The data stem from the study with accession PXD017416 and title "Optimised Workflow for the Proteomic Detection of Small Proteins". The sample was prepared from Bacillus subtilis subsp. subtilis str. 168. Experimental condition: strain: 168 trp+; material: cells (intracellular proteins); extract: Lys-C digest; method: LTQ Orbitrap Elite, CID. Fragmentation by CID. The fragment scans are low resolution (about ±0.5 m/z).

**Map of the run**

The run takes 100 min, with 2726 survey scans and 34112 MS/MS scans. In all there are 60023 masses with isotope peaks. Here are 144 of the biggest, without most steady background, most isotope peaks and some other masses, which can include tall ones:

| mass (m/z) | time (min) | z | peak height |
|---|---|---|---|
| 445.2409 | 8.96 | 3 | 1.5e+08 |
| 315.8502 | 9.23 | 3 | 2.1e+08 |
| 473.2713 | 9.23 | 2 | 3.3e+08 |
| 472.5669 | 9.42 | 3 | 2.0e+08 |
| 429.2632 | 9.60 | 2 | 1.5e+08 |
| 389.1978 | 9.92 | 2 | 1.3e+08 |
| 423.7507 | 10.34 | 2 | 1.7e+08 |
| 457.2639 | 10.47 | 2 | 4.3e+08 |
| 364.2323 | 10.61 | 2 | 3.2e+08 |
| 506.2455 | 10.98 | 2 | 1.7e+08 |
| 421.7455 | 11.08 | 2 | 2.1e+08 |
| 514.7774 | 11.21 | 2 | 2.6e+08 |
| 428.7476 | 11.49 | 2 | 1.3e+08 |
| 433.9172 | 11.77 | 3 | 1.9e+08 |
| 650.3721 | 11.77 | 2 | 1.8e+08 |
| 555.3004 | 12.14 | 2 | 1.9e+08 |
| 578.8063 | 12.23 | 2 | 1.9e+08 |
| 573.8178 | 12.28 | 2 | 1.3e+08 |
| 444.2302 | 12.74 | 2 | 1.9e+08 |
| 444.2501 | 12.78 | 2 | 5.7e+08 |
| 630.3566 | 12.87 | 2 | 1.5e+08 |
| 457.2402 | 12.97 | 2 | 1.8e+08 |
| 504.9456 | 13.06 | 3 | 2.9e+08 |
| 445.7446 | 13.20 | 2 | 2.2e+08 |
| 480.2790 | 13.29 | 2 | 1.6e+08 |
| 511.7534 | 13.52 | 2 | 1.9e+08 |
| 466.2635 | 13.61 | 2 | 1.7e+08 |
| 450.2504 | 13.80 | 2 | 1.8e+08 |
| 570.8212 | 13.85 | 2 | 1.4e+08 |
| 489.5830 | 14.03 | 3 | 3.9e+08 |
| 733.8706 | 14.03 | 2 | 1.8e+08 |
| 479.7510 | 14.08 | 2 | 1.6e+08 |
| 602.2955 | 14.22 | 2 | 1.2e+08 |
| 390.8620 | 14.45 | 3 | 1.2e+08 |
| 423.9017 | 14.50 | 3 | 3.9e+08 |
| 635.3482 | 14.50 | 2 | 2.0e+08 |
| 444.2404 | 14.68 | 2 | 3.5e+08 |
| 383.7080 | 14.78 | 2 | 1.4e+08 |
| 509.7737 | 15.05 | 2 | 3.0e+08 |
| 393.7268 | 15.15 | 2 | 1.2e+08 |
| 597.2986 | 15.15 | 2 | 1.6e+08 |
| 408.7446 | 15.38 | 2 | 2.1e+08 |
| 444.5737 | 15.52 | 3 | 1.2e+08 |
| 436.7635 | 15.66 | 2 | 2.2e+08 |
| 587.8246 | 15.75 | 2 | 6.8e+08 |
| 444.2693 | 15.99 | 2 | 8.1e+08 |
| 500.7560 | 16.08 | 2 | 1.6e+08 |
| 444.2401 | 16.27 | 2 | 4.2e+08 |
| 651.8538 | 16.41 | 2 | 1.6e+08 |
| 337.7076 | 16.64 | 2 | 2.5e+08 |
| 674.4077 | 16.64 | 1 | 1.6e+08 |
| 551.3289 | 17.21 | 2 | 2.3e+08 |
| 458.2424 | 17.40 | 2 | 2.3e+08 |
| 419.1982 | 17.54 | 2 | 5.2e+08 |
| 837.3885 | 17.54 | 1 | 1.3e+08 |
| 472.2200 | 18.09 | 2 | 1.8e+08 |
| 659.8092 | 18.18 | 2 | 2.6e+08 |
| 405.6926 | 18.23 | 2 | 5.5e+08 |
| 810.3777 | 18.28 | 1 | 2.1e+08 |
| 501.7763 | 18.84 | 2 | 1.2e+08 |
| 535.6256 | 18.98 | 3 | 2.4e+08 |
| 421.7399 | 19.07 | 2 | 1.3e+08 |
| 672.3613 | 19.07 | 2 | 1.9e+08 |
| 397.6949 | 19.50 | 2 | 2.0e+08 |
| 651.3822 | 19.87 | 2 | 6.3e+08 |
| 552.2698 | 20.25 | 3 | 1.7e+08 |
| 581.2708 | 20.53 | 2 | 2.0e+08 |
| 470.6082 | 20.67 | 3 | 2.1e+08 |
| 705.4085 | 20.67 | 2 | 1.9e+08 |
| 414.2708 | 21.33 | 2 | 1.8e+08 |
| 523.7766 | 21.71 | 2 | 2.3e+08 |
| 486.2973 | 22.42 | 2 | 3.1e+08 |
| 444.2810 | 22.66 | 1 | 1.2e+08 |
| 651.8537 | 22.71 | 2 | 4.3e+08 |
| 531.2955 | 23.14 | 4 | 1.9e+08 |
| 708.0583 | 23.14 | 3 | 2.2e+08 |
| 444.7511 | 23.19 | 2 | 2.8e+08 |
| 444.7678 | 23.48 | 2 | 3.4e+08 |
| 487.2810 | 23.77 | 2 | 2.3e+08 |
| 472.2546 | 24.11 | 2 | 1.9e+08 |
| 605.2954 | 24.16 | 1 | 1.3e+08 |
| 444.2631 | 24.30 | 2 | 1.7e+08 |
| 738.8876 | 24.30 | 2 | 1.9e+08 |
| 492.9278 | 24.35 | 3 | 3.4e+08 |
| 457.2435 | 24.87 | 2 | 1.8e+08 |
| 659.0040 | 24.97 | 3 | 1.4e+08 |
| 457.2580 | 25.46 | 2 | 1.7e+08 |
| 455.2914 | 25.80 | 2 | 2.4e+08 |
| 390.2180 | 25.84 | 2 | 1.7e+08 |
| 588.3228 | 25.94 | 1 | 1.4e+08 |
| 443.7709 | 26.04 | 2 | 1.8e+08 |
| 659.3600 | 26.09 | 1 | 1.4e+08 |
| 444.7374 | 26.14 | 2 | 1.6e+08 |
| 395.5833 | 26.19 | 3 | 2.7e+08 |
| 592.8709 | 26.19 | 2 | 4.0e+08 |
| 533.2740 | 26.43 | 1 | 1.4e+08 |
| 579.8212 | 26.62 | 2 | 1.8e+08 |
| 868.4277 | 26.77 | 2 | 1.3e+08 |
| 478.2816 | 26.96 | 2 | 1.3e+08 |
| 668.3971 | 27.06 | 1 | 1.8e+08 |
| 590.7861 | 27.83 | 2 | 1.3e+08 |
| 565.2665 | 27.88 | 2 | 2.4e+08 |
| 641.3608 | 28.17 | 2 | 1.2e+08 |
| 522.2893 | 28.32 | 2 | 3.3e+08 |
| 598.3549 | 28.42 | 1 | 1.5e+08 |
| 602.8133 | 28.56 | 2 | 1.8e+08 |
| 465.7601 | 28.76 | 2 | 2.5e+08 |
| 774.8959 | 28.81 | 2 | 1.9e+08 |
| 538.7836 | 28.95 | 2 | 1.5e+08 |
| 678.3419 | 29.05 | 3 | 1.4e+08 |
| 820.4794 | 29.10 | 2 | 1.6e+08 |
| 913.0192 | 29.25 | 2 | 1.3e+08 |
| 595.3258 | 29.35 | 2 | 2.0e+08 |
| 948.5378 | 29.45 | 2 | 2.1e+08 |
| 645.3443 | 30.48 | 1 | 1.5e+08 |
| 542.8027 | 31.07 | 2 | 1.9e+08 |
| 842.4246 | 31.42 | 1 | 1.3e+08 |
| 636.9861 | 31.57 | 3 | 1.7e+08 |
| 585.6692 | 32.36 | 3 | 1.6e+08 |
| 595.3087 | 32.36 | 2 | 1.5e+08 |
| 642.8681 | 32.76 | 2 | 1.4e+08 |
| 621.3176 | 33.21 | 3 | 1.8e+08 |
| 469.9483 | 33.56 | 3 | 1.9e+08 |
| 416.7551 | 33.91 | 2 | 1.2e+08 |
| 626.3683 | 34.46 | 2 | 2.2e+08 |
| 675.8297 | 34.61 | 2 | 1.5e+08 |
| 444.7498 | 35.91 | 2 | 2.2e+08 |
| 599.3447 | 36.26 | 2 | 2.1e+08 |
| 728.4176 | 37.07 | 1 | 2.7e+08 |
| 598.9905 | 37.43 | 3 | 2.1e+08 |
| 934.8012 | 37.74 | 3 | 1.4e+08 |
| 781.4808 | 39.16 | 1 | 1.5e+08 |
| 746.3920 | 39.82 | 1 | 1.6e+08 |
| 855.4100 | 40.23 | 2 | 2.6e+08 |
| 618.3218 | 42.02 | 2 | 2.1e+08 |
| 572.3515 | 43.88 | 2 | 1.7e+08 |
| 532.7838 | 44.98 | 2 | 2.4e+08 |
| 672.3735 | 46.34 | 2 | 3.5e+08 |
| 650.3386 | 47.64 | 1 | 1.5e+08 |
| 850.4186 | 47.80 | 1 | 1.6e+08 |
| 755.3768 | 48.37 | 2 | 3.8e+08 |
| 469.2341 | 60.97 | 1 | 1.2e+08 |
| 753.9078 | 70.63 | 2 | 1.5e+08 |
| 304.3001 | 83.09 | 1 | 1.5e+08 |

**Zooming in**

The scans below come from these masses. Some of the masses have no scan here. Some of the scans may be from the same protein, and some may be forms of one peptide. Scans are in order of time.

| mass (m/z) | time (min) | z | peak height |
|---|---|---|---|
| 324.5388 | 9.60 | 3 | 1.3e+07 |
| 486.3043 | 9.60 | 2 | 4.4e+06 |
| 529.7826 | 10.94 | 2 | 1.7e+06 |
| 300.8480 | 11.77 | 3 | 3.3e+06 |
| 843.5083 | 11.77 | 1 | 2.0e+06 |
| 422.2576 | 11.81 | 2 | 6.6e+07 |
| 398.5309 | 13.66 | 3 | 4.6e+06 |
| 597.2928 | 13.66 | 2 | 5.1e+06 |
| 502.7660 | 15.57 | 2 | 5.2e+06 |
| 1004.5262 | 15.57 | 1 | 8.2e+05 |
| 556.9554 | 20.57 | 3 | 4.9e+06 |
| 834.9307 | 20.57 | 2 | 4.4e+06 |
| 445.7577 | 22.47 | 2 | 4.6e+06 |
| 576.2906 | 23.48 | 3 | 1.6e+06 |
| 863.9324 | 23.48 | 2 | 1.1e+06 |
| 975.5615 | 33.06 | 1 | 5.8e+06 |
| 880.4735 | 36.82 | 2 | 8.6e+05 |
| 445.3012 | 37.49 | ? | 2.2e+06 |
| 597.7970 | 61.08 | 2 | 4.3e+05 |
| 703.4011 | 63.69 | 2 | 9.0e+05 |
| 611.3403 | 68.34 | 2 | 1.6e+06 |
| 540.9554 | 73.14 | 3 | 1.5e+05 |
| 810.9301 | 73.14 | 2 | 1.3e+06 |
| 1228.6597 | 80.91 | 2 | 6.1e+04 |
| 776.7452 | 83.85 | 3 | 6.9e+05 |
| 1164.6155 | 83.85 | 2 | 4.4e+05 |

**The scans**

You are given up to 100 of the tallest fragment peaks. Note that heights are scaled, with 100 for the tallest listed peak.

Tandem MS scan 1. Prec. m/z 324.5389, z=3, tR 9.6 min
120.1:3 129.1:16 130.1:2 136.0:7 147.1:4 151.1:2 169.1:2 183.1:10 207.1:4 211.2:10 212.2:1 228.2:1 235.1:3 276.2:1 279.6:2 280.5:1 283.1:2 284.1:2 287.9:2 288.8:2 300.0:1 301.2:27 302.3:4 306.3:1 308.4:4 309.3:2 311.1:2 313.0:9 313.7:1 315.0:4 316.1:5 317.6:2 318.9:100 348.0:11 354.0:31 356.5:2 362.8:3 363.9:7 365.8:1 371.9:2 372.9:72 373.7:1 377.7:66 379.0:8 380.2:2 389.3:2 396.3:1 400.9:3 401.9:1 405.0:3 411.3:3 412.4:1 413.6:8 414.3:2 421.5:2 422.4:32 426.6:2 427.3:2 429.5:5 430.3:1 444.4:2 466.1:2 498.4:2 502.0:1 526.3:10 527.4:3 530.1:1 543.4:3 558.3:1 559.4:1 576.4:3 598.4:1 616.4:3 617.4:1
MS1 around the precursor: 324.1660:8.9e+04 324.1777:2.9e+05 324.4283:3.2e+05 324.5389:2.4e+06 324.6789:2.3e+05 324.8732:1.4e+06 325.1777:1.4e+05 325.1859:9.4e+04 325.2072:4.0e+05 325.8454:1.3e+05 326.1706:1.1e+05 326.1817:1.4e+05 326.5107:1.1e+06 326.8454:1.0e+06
Interpreted peaks:
y1 147.1
y3 301.2
y5 576.4
y5^2 288.8
y7^2 372.9
y8^2 422.4
b5 543.4
y1-H2O 129.1
b2-NH3 211.2
b5-NH3 526.3
p-H2O^3 318.9
imm F 120.1
b5-NH3+i 527.4
Likeliest peptide: KVPAFKPGK, high
From: DNA-binding protein HU 1 (hbs, P08821)

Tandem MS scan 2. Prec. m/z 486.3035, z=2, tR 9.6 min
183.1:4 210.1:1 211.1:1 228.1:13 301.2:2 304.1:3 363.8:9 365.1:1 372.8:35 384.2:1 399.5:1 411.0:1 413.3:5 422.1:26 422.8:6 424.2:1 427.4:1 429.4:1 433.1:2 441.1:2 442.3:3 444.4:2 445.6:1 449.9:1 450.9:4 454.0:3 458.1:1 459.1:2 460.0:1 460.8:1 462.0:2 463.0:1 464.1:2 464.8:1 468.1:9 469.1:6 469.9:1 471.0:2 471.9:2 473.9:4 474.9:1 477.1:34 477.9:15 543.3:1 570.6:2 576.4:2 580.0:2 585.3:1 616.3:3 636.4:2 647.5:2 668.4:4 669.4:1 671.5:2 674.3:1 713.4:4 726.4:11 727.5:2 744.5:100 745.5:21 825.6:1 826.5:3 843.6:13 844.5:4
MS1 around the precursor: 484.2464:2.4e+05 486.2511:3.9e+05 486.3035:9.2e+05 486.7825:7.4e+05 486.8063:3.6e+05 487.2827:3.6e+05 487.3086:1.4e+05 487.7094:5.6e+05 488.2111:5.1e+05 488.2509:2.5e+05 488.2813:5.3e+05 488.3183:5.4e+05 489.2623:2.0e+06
Interpreted peaks:
y6 647.5
y7 744.5
y7^2 372.8
y8 843.6
y8^2 422.1
b2 228.1
y7-H2O 726.4
y8-NH3 826.5
p-H2O^2 477.1
y7+i 745.5
y8+i 844.5
Likeliest peptide: KVPAFKPGK, high
From: DNA-binding protein HU 1 (hbs, P08821)

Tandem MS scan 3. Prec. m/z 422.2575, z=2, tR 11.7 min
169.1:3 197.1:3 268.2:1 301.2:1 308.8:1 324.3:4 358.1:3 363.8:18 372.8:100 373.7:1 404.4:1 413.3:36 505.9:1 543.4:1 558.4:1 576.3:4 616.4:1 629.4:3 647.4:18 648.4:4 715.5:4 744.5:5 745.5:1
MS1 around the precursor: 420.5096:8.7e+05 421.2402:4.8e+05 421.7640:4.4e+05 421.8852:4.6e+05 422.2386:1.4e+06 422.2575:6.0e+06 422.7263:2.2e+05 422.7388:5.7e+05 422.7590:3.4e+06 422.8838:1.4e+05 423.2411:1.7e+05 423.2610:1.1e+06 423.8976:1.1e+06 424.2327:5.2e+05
Against scan 2, the neutral mass is about 128.09 Da lighter. Shared peaks include that scan's y6, y7 and y7^2.
Interpreted peaks:
y3 301.2
y5 576.3
y6 647.4
y6^2 324.3
y7 744.5
y7^2 372.8
b2 197.1
b3 268.2
y6-H2O 629.4
y7-H2O^2 363.8
a2 169.1
p-H2O^2 413.3
y6+i 648.4
y7+i 745.5
Likeliest peptide: VPAFKPGK, high
From: DNA-binding protein HU 1 (hbs, P08821)

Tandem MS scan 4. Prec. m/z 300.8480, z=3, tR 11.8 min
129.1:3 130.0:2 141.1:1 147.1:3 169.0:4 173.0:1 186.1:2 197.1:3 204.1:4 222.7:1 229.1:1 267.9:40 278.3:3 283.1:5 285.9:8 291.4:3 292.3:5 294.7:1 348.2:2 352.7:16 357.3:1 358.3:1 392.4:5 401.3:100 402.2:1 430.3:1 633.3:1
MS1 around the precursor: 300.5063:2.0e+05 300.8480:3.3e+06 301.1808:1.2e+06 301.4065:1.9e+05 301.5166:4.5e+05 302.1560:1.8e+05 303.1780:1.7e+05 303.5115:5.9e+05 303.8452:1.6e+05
Relative to scan 3, this peptide measures about 57.02 Da heavier. The peaks in common include that scan's b2. Moved by the same mass, divided by the ion's charge: that scan's y5 to 633.3, y6^2 to 352.7, y7^2 to 401.3.
Interpreted peaks:
y1 147.1
y2 204.1
y5 633.3
y6^2 352.7
y7^2 401.3
y7^3 267.9
b2 197.1
y1-H2O 129.1
y2-H2O 186.1
y3-H2O 283.1
a2 169.0
Likeliest peptide: VPAFK(cam)PGK, medium
From: DNA-binding protein HU 1 (hbs, P08821), if the peptide is right

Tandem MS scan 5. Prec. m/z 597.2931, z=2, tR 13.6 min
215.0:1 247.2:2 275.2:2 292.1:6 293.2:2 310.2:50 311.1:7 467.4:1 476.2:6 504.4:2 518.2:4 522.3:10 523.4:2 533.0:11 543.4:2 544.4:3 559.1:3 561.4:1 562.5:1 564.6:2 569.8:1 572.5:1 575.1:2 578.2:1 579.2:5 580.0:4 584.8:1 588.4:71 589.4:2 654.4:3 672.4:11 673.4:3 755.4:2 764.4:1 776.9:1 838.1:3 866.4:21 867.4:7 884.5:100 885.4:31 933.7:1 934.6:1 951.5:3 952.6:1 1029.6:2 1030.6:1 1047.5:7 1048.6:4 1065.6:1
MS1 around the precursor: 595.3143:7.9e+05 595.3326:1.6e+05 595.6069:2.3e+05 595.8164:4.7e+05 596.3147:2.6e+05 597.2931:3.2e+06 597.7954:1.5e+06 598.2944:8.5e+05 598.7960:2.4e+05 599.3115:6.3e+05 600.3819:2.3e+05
Interpreted peaks:
y2 310.2
y4 522.3
y8 951.5
y8^2 476.2
y9^2 533.0
b6 672.4
b8 884.5
b6-H2O 654.4
b8-H2O 866.4
b9-H2O 1029.6
p-H2O^2 588.4
y4+i 523.4
b6+i 673.4
b8+i 885.4
y8+i 952.6
b9-H2O+i 1030.6
Likeliest peptide: ELGSREPDYK, high
From: Uncharacterized HTH-type transcriptional regulator YqaE (yqaE, P45902)

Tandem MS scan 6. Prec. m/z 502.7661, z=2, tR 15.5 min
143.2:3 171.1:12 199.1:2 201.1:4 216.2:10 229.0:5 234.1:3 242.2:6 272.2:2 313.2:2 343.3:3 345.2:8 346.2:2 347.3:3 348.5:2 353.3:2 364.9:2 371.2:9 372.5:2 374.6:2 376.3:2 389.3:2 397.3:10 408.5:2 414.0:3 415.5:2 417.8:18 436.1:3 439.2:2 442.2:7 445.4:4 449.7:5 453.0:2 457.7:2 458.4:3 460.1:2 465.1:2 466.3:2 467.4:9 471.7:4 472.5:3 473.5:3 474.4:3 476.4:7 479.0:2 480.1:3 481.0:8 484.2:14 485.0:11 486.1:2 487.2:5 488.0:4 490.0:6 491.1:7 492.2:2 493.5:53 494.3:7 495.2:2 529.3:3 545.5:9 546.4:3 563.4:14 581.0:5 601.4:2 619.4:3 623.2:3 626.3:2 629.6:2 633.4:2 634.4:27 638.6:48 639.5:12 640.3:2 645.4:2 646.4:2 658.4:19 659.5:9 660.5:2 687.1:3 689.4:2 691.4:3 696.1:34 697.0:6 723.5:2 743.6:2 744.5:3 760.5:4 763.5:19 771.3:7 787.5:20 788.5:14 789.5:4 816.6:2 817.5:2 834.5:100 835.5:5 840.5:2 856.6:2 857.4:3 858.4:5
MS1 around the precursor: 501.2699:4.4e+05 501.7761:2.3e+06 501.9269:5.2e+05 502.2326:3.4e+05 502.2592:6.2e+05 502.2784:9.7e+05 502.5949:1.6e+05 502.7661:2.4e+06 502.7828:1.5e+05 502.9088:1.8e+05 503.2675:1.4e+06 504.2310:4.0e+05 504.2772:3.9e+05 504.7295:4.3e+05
Interpreted peaks:
y2 234.1
y3 347.3
y4 476.4
y5 563.4
y6 634.4
y7 763.5
y8 834.5
y8^2 417.8
y9^2 467.4
b2 171.1
b3 242.2
b4 371.2
b6 529.3
b7 658.4
b9 858.4
y2-H2O 216.2
y8-H2O 816.6
b4-H2O 353.3
b9-H2O 840.5
a2 143.2
a4 343.3
p-H2O^2 493.5
b7+i 659.5
y8+i 835.5
Likeliest peptide: AVAEASELSK, high
From: DNA-binding protein HU 1 (hbs, P08821)

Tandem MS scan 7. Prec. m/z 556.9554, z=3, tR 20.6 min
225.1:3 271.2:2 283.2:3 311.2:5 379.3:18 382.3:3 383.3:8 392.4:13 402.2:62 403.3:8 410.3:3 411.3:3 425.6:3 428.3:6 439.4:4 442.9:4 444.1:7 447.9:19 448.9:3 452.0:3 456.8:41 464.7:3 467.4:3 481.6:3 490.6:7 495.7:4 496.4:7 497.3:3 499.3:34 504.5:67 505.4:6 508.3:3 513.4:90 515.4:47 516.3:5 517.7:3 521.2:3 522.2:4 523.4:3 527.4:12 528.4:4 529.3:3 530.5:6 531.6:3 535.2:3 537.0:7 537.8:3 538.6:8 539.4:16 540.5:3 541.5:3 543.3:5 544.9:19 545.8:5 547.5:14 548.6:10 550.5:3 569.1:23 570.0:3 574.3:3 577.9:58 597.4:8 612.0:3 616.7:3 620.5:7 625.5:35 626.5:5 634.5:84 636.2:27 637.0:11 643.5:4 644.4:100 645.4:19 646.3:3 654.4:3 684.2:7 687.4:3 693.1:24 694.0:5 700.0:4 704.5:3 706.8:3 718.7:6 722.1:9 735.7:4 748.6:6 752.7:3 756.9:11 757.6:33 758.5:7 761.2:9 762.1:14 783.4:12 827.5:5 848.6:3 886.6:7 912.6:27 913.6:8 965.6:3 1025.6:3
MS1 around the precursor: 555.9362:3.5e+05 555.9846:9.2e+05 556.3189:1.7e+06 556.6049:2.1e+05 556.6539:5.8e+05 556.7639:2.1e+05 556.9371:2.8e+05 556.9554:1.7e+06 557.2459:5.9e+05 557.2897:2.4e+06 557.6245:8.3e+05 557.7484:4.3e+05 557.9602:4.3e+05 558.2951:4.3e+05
Interpreted peaks:
y4 402.2
y5 515.4
y6 644.4
y7 757.6
y7^2 379.3
y8 886.6
y9^2 508.3
y14^2 756.9
b2 271.2
b5 597.4
b6 654.4
b7 783.4
b7^2 392.4
b8 912.6
b8^2 456.8
b9 1025.6
b9^2 513.4
b10^2 577.9
b11^2 634.5
b14^2 762.1
b7-H2O^2 383.3
b8-H2O^2 447.9
b9-H2O^2 504.5
b10-H2O^2 569.1
b11-H2O^2 625.5
y4+i 403.3
y5+i 516.3
y6+i 645.4
y7+i 758.5
b8+i 913.6
Likeliest peptide: RNPQTGEEIEIPASK, high
From: DNA-binding protein HU 1 (hbs, P08821)

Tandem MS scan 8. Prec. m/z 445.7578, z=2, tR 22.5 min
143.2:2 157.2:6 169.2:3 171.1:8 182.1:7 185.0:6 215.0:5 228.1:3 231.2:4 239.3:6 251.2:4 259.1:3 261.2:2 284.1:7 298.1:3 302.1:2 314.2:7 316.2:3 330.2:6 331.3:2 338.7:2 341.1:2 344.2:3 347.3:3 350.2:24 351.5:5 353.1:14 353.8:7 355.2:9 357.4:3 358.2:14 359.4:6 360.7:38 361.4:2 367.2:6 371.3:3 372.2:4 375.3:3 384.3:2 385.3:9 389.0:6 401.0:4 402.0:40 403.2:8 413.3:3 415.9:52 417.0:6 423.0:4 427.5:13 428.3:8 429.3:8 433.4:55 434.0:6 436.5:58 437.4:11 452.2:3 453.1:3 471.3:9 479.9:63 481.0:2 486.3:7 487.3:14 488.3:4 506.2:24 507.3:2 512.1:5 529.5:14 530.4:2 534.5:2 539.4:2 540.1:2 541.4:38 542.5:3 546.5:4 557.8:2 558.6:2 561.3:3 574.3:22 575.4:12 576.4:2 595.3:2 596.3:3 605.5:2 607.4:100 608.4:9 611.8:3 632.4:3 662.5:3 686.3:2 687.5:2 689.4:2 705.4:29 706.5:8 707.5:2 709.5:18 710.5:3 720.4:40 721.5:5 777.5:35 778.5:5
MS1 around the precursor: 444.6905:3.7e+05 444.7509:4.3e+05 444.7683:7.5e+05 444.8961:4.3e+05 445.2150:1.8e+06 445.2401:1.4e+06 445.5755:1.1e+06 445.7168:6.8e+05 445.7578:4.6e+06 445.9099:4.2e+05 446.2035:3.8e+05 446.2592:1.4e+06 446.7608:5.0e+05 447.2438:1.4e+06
Interpreted peaks:
y1 182.1
y3 350.2
y4 506.2
y5 607.4
y6 720.4
y6^2 360.7
y7 777.5
b2 171.1
b4 385.3
b5 541.4
b7 709.5
a2 143.2
p-H2O^2 436.5
y4+i 507.3
b5+i 542.5
y5+i 608.4
b7+i 710.5
y6+i 721.5
y7+i 778.5
Likeliest peptide: LGITRPAY, high
From: Uncharacterized HTH-type transcriptional regulator YqaE (yqaE, P45902)

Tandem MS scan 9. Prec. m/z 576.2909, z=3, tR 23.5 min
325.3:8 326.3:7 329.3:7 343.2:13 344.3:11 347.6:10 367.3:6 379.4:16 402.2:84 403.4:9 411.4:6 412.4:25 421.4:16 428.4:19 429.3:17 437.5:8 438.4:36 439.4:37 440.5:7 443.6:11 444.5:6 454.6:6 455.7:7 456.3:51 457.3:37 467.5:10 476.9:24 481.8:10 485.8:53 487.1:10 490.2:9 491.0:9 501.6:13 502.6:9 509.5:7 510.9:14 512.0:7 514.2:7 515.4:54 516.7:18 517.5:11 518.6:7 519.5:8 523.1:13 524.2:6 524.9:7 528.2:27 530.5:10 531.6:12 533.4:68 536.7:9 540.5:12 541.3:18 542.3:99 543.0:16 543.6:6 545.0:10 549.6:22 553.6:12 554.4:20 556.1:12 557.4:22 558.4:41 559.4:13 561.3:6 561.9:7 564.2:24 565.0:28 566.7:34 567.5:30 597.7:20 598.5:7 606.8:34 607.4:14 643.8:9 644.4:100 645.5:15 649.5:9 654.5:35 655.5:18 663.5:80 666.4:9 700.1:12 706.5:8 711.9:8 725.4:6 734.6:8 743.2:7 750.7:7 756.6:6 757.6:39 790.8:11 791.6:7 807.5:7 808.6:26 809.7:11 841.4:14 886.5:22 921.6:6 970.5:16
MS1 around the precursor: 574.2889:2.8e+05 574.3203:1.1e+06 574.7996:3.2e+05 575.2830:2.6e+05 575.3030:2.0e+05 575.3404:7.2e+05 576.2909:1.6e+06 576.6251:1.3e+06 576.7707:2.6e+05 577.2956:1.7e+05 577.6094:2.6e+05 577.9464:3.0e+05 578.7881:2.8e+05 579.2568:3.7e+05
Against scan 7, the neutral mass is about 58.01 Da heavier. Shared peaks include that scan's y4, y5, y6 and y8. Shifted by that mass, divided by the ion's charge: that scan's b2 to 329.3 (b3 here), b7 to 841.4 (b8 here), b7^2 to 421.4 (b8^2 here), b8 to 970.5 (b9 here), b8^2 to 485.8 (b9^2 here).
Interpreted peaks:
y4 402.2
y5 515.4
y6 644.4
y8 886.5
y13^2 700.1
b3 329.3
b5 554.4
b8 841.4
b8^2 421.4
b9 970.5
b9^2 485.8
b10^2 542.3
b11^2 606.8
b12^2 663.5
b13^2 711.9
b10-H2O^2 533.4
b12-H2O^2 654.5
y7 or y14^2 757.6
y4+i 403.4
y6+i 645.5
Likeliest peptide: GRN(deam)PQTGEEIEIPASK, low or GRNPQ(deam)TGEEIEIPASK, very low or GR(cit)NPQTGEEIEIPASK, very low
These differ only in where the modification sits.
From: DNA-binding protein HU 1 (hbs, P08821)

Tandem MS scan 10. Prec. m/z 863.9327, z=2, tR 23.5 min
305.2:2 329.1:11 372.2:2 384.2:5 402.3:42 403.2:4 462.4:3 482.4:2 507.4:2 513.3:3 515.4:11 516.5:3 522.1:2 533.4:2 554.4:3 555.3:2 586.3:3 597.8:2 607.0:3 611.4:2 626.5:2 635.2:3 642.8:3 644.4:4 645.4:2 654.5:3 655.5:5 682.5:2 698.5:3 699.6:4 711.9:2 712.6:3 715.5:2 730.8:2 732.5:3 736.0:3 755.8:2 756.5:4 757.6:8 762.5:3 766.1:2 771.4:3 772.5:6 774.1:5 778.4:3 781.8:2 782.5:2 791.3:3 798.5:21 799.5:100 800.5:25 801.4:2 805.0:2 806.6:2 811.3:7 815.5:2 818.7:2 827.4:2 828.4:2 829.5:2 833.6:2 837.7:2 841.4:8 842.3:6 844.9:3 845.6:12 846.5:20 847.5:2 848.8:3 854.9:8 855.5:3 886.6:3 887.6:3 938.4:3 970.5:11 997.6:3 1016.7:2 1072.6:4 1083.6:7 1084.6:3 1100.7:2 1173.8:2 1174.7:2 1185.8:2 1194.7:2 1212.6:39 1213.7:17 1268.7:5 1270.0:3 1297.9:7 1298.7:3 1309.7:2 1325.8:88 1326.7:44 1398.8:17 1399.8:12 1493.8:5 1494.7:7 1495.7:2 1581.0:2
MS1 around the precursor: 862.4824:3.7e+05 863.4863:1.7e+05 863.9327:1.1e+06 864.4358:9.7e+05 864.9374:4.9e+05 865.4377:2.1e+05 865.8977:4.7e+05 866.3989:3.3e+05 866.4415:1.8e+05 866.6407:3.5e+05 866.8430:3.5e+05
Against scan 7, the neutral mass is about 58.01 Da heavier. Recurring here: that scan's y4, y5, y6 and y8. Moved by the same mass: that scan's b2 to 329.1 (b3 here), b5 to 655.5 (b6 here), b6 to 712.6 (b7 here), b7 to 841.4 (b8 here), b8 to 970.5 (b9 here).
Interpreted peaks:
y3 305.2
y4 402.3
y5 515.4
y6 644.4
y8 886.6
y10 1072.6
y11 1173.8
y13 1398.8
b3 329.1
b5 554.4
b6 655.5
b7 712.6
b8 841.4
b9 970.5
b10 1083.6
b11 1212.6
b12 1325.8
b14 1493.8
y4-H2O 384.2
y9-H2O 997.6
y7 or y14^2 757.6
y4+i 403.2
y5+i 516.5
b10+i 1084.6
b11+i 1213.7
b12+i 1326.7
y13+i 1399.8
Likeliest peptide: GRN(deam)PQTGEEIEIPASK, fairly high
From: DNA-binding protein HU 1 (hbs, P08821)

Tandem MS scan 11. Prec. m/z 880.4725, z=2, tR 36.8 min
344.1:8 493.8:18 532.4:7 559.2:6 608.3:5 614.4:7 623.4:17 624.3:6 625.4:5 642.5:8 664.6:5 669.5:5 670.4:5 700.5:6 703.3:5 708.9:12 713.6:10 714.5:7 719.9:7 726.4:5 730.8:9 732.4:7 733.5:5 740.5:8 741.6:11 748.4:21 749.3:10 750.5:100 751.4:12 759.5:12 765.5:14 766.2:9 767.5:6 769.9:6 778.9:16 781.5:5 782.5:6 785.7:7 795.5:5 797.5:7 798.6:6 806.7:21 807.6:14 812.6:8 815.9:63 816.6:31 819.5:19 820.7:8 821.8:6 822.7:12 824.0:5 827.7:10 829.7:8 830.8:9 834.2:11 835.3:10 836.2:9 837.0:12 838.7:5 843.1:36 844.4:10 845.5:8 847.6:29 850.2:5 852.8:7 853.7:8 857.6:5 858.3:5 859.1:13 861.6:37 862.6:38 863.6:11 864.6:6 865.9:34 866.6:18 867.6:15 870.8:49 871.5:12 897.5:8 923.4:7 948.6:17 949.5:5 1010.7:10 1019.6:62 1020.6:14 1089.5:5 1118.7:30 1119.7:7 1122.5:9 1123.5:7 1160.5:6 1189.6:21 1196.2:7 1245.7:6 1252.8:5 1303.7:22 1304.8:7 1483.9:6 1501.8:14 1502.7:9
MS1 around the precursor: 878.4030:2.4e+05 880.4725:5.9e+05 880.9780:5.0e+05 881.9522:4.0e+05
Interpreted peaks:
y4 532.4
y6 748.4
y7 819.5
y8 948.6
y9 1019.6
y10 1118.7
y11 1189.6
y12 1303.7
y13^2 708.9
y14^2 765.5
b3 344.1
b6 642.5
b8 812.6
b8-NH3 795.5
a6 614.4
p-H2O^2 871.5
y6+i 749.3
y7+i 820.7
y8+i 949.5
y9+i 1020.6
y10+i 1119.7
y12+i 1304.8
Likeliest peptide: TELINAVAEASELSK(cam)K, low or TELINAVAEASE(cam)LSKK, very low or TELINAVAEASELSKK(cam), very low
These differ only in where the modification sits.
From: DNA-binding protein HU 1 (hbs, P08821), if the peptide is right

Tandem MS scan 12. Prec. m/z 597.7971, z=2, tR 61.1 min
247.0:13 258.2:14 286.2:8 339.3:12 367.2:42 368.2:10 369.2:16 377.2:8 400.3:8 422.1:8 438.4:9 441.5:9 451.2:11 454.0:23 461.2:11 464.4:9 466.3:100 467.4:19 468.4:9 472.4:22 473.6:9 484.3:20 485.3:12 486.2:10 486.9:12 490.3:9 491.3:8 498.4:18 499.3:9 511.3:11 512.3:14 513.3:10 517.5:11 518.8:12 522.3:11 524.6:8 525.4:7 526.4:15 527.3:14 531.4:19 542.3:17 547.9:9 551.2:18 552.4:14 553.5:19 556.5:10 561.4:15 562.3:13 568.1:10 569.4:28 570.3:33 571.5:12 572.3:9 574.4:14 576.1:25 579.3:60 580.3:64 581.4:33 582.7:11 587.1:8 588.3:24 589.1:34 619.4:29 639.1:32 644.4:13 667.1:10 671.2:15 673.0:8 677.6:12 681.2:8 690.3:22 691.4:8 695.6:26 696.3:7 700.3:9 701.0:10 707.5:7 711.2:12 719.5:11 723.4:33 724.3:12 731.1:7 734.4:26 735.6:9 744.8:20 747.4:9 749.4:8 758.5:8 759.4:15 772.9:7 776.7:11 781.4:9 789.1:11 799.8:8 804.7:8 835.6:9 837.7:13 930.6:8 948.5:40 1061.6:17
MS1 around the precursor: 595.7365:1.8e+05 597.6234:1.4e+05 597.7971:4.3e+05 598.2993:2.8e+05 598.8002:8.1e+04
Interpreted peaks:
y4 461.2
y6 723.4
b3 286.2
b6 619.4
b7 734.4
b9 948.5
b10 1061.6
a3 258.2
p-H2O^2 589.1
y6+i 724.3
Likeliest peptide: AVDSVFDTILD, fairly high
From: DNA-binding protein HU 1 (hbs, P08821)

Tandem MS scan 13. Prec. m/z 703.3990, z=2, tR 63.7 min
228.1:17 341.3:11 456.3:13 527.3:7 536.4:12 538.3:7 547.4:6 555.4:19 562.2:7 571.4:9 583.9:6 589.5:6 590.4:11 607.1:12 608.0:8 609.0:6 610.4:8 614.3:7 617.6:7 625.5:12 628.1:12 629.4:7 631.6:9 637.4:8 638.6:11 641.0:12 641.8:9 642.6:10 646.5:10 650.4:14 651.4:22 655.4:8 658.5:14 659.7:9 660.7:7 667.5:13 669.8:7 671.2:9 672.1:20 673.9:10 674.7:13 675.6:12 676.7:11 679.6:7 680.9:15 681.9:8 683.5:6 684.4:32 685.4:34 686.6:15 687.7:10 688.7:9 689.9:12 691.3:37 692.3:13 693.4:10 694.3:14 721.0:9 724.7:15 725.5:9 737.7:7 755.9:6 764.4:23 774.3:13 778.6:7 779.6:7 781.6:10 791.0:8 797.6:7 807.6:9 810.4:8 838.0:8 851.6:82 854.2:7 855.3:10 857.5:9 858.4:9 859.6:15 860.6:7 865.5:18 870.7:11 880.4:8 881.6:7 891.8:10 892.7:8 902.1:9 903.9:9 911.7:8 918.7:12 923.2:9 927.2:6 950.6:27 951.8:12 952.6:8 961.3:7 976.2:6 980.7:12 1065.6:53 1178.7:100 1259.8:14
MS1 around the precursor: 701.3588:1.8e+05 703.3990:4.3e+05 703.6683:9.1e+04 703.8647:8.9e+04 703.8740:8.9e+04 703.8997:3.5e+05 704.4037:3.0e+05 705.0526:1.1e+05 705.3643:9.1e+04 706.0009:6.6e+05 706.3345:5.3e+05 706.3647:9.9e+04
Interpreted peaks:
y4 536.4
y5 651.4
y6 764.4
y7 851.6
y8 950.6
y9 1065.6
y10 1178.7
y11^2 646.5
b2 228.1
b3 341.3
b4 456.3
b5 555.4
b11 1259.8
y11-H2O^2 637.4
b5-NH3 538.3
a5 527.3
a6 614.3
y8+i 951.8
Likeliest peptide: NILDVSLDYLLK, high
From: Uncharacterized HTH-type transcriptional regulator YqaE (yqaE, P45902)

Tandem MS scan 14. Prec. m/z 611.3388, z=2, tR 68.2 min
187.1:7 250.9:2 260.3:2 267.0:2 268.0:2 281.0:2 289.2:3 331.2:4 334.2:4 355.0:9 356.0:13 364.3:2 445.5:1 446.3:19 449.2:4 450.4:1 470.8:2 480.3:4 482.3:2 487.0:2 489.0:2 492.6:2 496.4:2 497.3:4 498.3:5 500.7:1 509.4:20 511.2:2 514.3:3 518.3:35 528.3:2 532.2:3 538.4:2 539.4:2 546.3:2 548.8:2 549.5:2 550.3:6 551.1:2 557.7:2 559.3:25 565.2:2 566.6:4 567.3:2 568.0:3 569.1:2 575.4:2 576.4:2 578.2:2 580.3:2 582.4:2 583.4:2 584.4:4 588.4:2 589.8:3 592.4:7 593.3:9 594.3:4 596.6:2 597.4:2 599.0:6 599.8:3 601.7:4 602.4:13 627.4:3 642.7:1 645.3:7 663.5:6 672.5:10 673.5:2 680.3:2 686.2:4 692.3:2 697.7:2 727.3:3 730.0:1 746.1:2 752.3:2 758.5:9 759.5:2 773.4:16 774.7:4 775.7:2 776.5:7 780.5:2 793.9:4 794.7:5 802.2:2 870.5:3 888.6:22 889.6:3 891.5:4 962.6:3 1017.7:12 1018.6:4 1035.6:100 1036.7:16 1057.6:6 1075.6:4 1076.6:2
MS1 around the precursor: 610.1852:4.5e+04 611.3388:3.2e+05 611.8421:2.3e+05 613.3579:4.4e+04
Interpreted peaks:
y3 331.2
y4 446.3
y5 559.3
y6 672.5
y7 773.4
y8 888.6
y9 1035.6
y9^2 518.3
b2 187.1
b3 334.2
b4 449.2
b5 550.3
b6 663.5
b7 776.5
b8 891.5
b9 962.6
b10 1075.6
y8-H2O 870.5
y9-H2O 1017.7
y9-H2O^2 509.4
b5-H2O 532.2
b6-H2O 645.3
b7-H2O 758.5
b10-H2O 1057.6
p-H2O^2 602.4
b4+i 450.4
b5+i 551.1
y6+i 673.5
b7-H2O+i 759.5
y8+i 889.6
y9+i 1036.7
b10+i 1076.6
Likeliest peptide: SVFDTILDALK, high
From: DNA-binding protein HU 1 (hbs, P08821)

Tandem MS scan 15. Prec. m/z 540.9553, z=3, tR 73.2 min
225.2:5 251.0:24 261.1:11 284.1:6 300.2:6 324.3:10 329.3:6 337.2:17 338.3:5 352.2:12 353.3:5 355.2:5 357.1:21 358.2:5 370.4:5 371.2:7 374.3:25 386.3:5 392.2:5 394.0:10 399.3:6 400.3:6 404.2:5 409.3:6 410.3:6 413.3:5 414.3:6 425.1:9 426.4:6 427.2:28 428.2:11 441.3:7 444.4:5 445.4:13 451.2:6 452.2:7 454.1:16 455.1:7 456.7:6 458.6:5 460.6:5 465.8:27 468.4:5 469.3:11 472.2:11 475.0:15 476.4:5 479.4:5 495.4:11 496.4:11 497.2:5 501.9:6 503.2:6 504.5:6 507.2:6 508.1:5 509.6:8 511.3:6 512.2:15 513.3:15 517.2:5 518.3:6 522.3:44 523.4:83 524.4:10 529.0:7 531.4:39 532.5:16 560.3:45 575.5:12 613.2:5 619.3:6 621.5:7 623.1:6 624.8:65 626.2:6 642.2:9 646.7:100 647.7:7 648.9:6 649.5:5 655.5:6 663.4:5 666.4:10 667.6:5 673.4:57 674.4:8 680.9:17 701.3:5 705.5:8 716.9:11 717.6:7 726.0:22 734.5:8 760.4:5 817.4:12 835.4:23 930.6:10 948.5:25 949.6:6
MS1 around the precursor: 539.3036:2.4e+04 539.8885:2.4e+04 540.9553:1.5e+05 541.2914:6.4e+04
Relative to scan 12, this peptide measures about 426.26 Da heavier. Recurring here: that scan's b6, b7 and b9.
Interpreted peaks:
y2 261.1
y3 374.3
y4 445.4
y5 560.3
y6 673.4
y6^2 337.2
y7^2 394.0
y10^2 575.5
y13^2 726.0
b5 472.2
b6 619.3
b7 734.5
b8 835.4
b9 948.5
b9^2 475.0
b10^2 531.4
b13^2 680.9
b4-H2O 355.2
b8-H2O 817.4
b9-H2O^2 465.8
b10-H2O^2 522.3
y6+i 674.4
b9+i 949.6
Likeliest peptide: AVDSVFDTILDALKN, high
From: DNA-binding protein HU 1 (hbs, P08821)

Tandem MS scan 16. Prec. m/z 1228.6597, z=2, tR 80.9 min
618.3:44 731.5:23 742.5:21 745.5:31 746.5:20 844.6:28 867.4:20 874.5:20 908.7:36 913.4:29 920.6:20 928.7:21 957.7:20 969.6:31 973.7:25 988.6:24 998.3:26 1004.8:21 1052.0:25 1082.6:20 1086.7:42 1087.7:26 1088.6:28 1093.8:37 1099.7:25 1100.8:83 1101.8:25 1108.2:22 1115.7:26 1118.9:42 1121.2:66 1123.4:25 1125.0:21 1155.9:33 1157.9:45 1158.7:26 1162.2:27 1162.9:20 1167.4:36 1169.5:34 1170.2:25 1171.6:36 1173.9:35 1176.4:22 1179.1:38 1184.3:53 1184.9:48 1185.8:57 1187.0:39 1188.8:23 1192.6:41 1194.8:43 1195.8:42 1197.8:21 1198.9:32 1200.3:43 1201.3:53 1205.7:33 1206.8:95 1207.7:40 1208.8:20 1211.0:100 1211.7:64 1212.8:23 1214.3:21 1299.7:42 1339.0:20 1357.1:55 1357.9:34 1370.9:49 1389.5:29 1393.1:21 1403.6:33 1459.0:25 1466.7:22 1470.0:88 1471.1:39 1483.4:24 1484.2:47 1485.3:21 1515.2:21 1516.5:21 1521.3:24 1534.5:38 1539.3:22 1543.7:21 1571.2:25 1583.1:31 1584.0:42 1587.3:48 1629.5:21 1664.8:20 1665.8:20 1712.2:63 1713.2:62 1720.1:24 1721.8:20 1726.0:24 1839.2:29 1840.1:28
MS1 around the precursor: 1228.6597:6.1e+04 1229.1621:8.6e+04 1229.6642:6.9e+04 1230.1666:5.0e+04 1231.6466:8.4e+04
Interpreted peaks:
y5 618.3
y6 731.5
y7 844.6
y8 973.7
y9 1086.7
y10 1157.9
y12 1357.1
y13 1470.0
y14 1583.1
y15 1712.2
b7 745.5
b8 874.5
b10 1100.8
b12 1299.7
b13 1370.9
b16 1726.0
b17 1839.2
y12-H2O 1339.0
b9-H2O 969.6
b10-H2O 1082.6
y9+i 1087.7
b10+i 1101.8
y10+i 1158.7
y12+i 1357.9
y13+i 1471.1
y15+i 1713.2
b17+i 1840.1
Likeliest peptide: KDGEVTDEILQAALEIITEQLK, high
From: Uncharacterized HTH-type transcriptional regulator YqaE (yqaE, P45902)

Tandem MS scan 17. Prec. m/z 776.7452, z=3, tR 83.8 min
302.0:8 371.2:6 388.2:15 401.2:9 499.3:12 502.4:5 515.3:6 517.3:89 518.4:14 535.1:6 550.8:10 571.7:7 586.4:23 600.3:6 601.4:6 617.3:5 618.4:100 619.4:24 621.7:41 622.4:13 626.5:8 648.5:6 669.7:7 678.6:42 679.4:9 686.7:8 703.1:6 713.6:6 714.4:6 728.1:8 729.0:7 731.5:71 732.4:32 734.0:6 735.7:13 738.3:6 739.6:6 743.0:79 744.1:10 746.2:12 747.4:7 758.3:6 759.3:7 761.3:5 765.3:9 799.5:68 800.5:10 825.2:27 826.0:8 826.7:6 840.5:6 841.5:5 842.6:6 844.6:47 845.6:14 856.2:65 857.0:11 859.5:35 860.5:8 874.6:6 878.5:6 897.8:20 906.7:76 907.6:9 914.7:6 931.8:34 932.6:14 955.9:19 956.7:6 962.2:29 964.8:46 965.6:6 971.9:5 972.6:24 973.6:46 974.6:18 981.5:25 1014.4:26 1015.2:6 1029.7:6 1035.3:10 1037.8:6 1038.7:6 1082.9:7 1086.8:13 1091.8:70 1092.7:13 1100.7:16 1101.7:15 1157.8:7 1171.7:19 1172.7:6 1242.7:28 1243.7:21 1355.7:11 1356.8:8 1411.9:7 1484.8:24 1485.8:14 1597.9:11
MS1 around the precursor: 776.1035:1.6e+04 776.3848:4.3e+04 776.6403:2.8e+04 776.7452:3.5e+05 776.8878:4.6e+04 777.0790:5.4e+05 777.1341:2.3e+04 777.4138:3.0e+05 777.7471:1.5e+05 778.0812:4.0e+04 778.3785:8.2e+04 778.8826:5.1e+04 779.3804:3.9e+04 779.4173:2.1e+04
Compared with scan 16, this peptide measures about 128.09 Da lighter. Recurring here: scan 16's y5, y6, y7, y8, y9 and y10. Moved by the same mass: that scan's b7 to 617.3 (b6 here), b8 to 746.2 (b7 here), b10 to 972.6 (b9 here), b12 to 1171.7 (b11 here), b13 to 1242.7 (b12 here).
Interpreted peaks:
y3 388.2
y4 517.3
y5 618.4
y6 731.5
y7 844.6
y8 973.6
y9 1086.8
y10 1157.8
y13^2 735.7
y17^2 964.8
y18^2 1014.4
b4 401.2
b5 502.4
b6 617.3
b7 746.2
b8 859.5
b9 972.6
b10 1100.7
b10^2 550.8
b11 1171.7
b11^2 586.4
b12 1242.7
b12^2 621.7
b13 1355.7
b13^2 678.6
b14 1484.8
b14^2 743.0
b15 1597.9
b15^2 799.5
b16^2 856.2
b17^2 906.7
b19^2 1035.3
b20^2 1091.8
y4-H2O 499.3
y6-H2O 713.6
y6-NH3 714.4
b14-H2O^2 734.0
b17-H2O^2 897.8
b18-H2O^2 962.2
y4+i 518.4
y5+i 619.4
y6+i 732.4
b7+i 747.4
y7+i 845.6
b8+i 860.5
y8+i 974.6
b11+i 1172.7
b12+i 1243.7
b14+i 1485.8
Likeliest peptide: DGEVTDEILQAALEIITEQLK, high
From: Uncharacterized HTH-type transcriptional regulator YqaE (yqaE, P45902)

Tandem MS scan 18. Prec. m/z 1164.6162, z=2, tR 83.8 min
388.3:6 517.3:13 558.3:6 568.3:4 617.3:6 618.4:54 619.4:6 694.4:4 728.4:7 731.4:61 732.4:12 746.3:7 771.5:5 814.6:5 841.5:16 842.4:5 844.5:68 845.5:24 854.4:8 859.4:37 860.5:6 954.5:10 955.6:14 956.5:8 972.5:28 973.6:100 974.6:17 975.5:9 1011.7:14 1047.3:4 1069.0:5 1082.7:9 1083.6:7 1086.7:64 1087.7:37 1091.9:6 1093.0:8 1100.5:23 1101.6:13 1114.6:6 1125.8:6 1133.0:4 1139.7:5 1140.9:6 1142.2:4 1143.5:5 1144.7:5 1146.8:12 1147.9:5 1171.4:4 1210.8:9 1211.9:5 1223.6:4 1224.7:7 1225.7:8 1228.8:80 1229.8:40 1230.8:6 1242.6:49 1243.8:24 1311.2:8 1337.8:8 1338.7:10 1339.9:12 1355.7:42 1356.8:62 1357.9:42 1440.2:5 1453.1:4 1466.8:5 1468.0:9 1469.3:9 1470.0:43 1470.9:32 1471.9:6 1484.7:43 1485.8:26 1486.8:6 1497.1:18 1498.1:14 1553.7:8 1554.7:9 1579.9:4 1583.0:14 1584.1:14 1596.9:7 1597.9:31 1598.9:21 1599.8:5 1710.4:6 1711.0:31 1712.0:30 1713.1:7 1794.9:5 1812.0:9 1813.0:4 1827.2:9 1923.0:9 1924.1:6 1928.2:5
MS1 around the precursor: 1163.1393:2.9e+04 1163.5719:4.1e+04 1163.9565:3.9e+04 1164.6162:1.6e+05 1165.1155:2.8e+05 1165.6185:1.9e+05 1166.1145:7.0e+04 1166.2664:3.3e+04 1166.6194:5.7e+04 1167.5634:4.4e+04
The same neutral mass as scan 17, at another charge and at about the same time. The peaks in common include that scan's b15, y3, y4, y5, y6, y7, y8 and y9.
Interpreted peaks:
y3 388.3
y4 517.3
y5 618.4
y6 731.4
y7 844.5
y8 973.6
y9 1086.7
y11 1228.8
y12 1356.8
y13 1470.0
y14 1583.0
y16 1827.2
y17 1928.2
b6 617.3
b7 746.3
b8 859.4
b9 972.5
b10 1100.5
b12 1242.6
b13 1355.7
b14 1484.7
b15 1597.9
b16 1711.0
b17 1812.0
y10-H2O 1139.7
y11-H2O 1210.8
y12-NH3 1339.9
b7-H2O 728.4
b8-H2O 841.5
b9-H2O 954.5
b12-H2O 1224.7
b12-NH3 1225.7
b13-H2O 1337.8
b13-NH3 1338.7
b14-H2O 1466.8
b15-H2O 1579.9
b17-NH3 1794.9
b18-H2O 1923.0
y8-H2O or y17-H2O^2 955.6
y5+i 619.4
y6+i 732.4
y7+i 845.5
b8+i 860.5
y8+i 974.6
y9+i 1087.7
b10+i 1101.6
y11-H2O+i 1211.9
y11+i 1229.8
b12+i 1243.8
y12+i 1357.9
y13+i 1470.9
b14+i 1485.8
y14+i 1584.1
b15+i 1598.9
b17+i 1813.0
Likeliest peptide: DGEVTDEILQAALEIITEQLK, high
From: Uncharacterized HTH-type transcriptional regulator YqaE (yqaE, P45902)

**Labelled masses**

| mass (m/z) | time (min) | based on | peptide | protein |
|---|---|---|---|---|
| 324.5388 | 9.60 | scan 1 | KVPAFKPGK | hbs |
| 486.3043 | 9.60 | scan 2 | KVPAFKPGK | hbs |
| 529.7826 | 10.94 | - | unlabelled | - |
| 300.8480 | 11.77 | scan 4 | VPAFK(cam)PGK (uncertain) | hbs, if the peptide is right |
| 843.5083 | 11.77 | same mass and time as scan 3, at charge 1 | VPAFKPGK | hbs |
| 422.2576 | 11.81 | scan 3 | VPAFKPGK | hbs |
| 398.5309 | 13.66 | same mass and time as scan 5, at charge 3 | ELGSREPDYK | yqaE |
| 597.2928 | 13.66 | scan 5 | ELGSREPDYK | yqaE |
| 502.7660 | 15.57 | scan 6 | AVAEASELSK | hbs |
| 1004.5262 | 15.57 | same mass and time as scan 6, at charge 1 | AVAEASELSK | hbs |
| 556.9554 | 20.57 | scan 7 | RNPQTGEEIEIPASK | hbs |
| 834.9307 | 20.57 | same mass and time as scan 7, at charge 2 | RNPQTGEEIEIPASK | hbs |
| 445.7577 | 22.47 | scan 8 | LGITRPAY | yqaE |
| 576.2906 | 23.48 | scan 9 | GRN(deam)PQTGEEIEIPASK (site uncertain) | hbs |
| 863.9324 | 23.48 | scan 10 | GRN(deam)PQTGEEIEIPASK | hbs |
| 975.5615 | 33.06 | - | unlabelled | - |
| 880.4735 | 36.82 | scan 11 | TELINAVAEASELSK(cam)K (only a guess) | hbs, if the peptide is right |
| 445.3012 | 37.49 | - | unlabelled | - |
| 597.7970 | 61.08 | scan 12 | AVDSVFDTILD | hbs |
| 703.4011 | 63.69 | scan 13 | NILDVSLDYLLK | yqaE |
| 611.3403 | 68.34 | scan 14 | SVFDTILDALK | hbs |
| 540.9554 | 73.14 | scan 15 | AVDSVFDTILDALKN | hbs |
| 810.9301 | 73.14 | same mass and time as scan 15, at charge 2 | AVDSVFDTILDALKN | hbs |
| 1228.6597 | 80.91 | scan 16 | KDGEVTDEILQAALEIITEQLK | yqaE |
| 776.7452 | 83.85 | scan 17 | DGEVTDEILQAALEIITEQLK | yqaE |
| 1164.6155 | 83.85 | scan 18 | DGEVTDEILQAALEIITEQLK | yqaE |

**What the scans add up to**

- Scans 1, 2, 3, 6, 7, 9, 10, 12, 14 and 15: 8 peptides of DNA-binding protein HU 1 (hbs, P08821). These scans cover residues 9-18, 24-38 and 60-83 of its 92 residues. Scans 4 and 11 may belong here too.
- Scans 5, 8, 13, 16, 17 and 18: 5 peptides of Uncharacterized HTH-type transcriptional regulator YqaE (yqaE, P45902). These scans cover residues 24-31, 35-44, 51-62 and 88-109 of its 116 residues.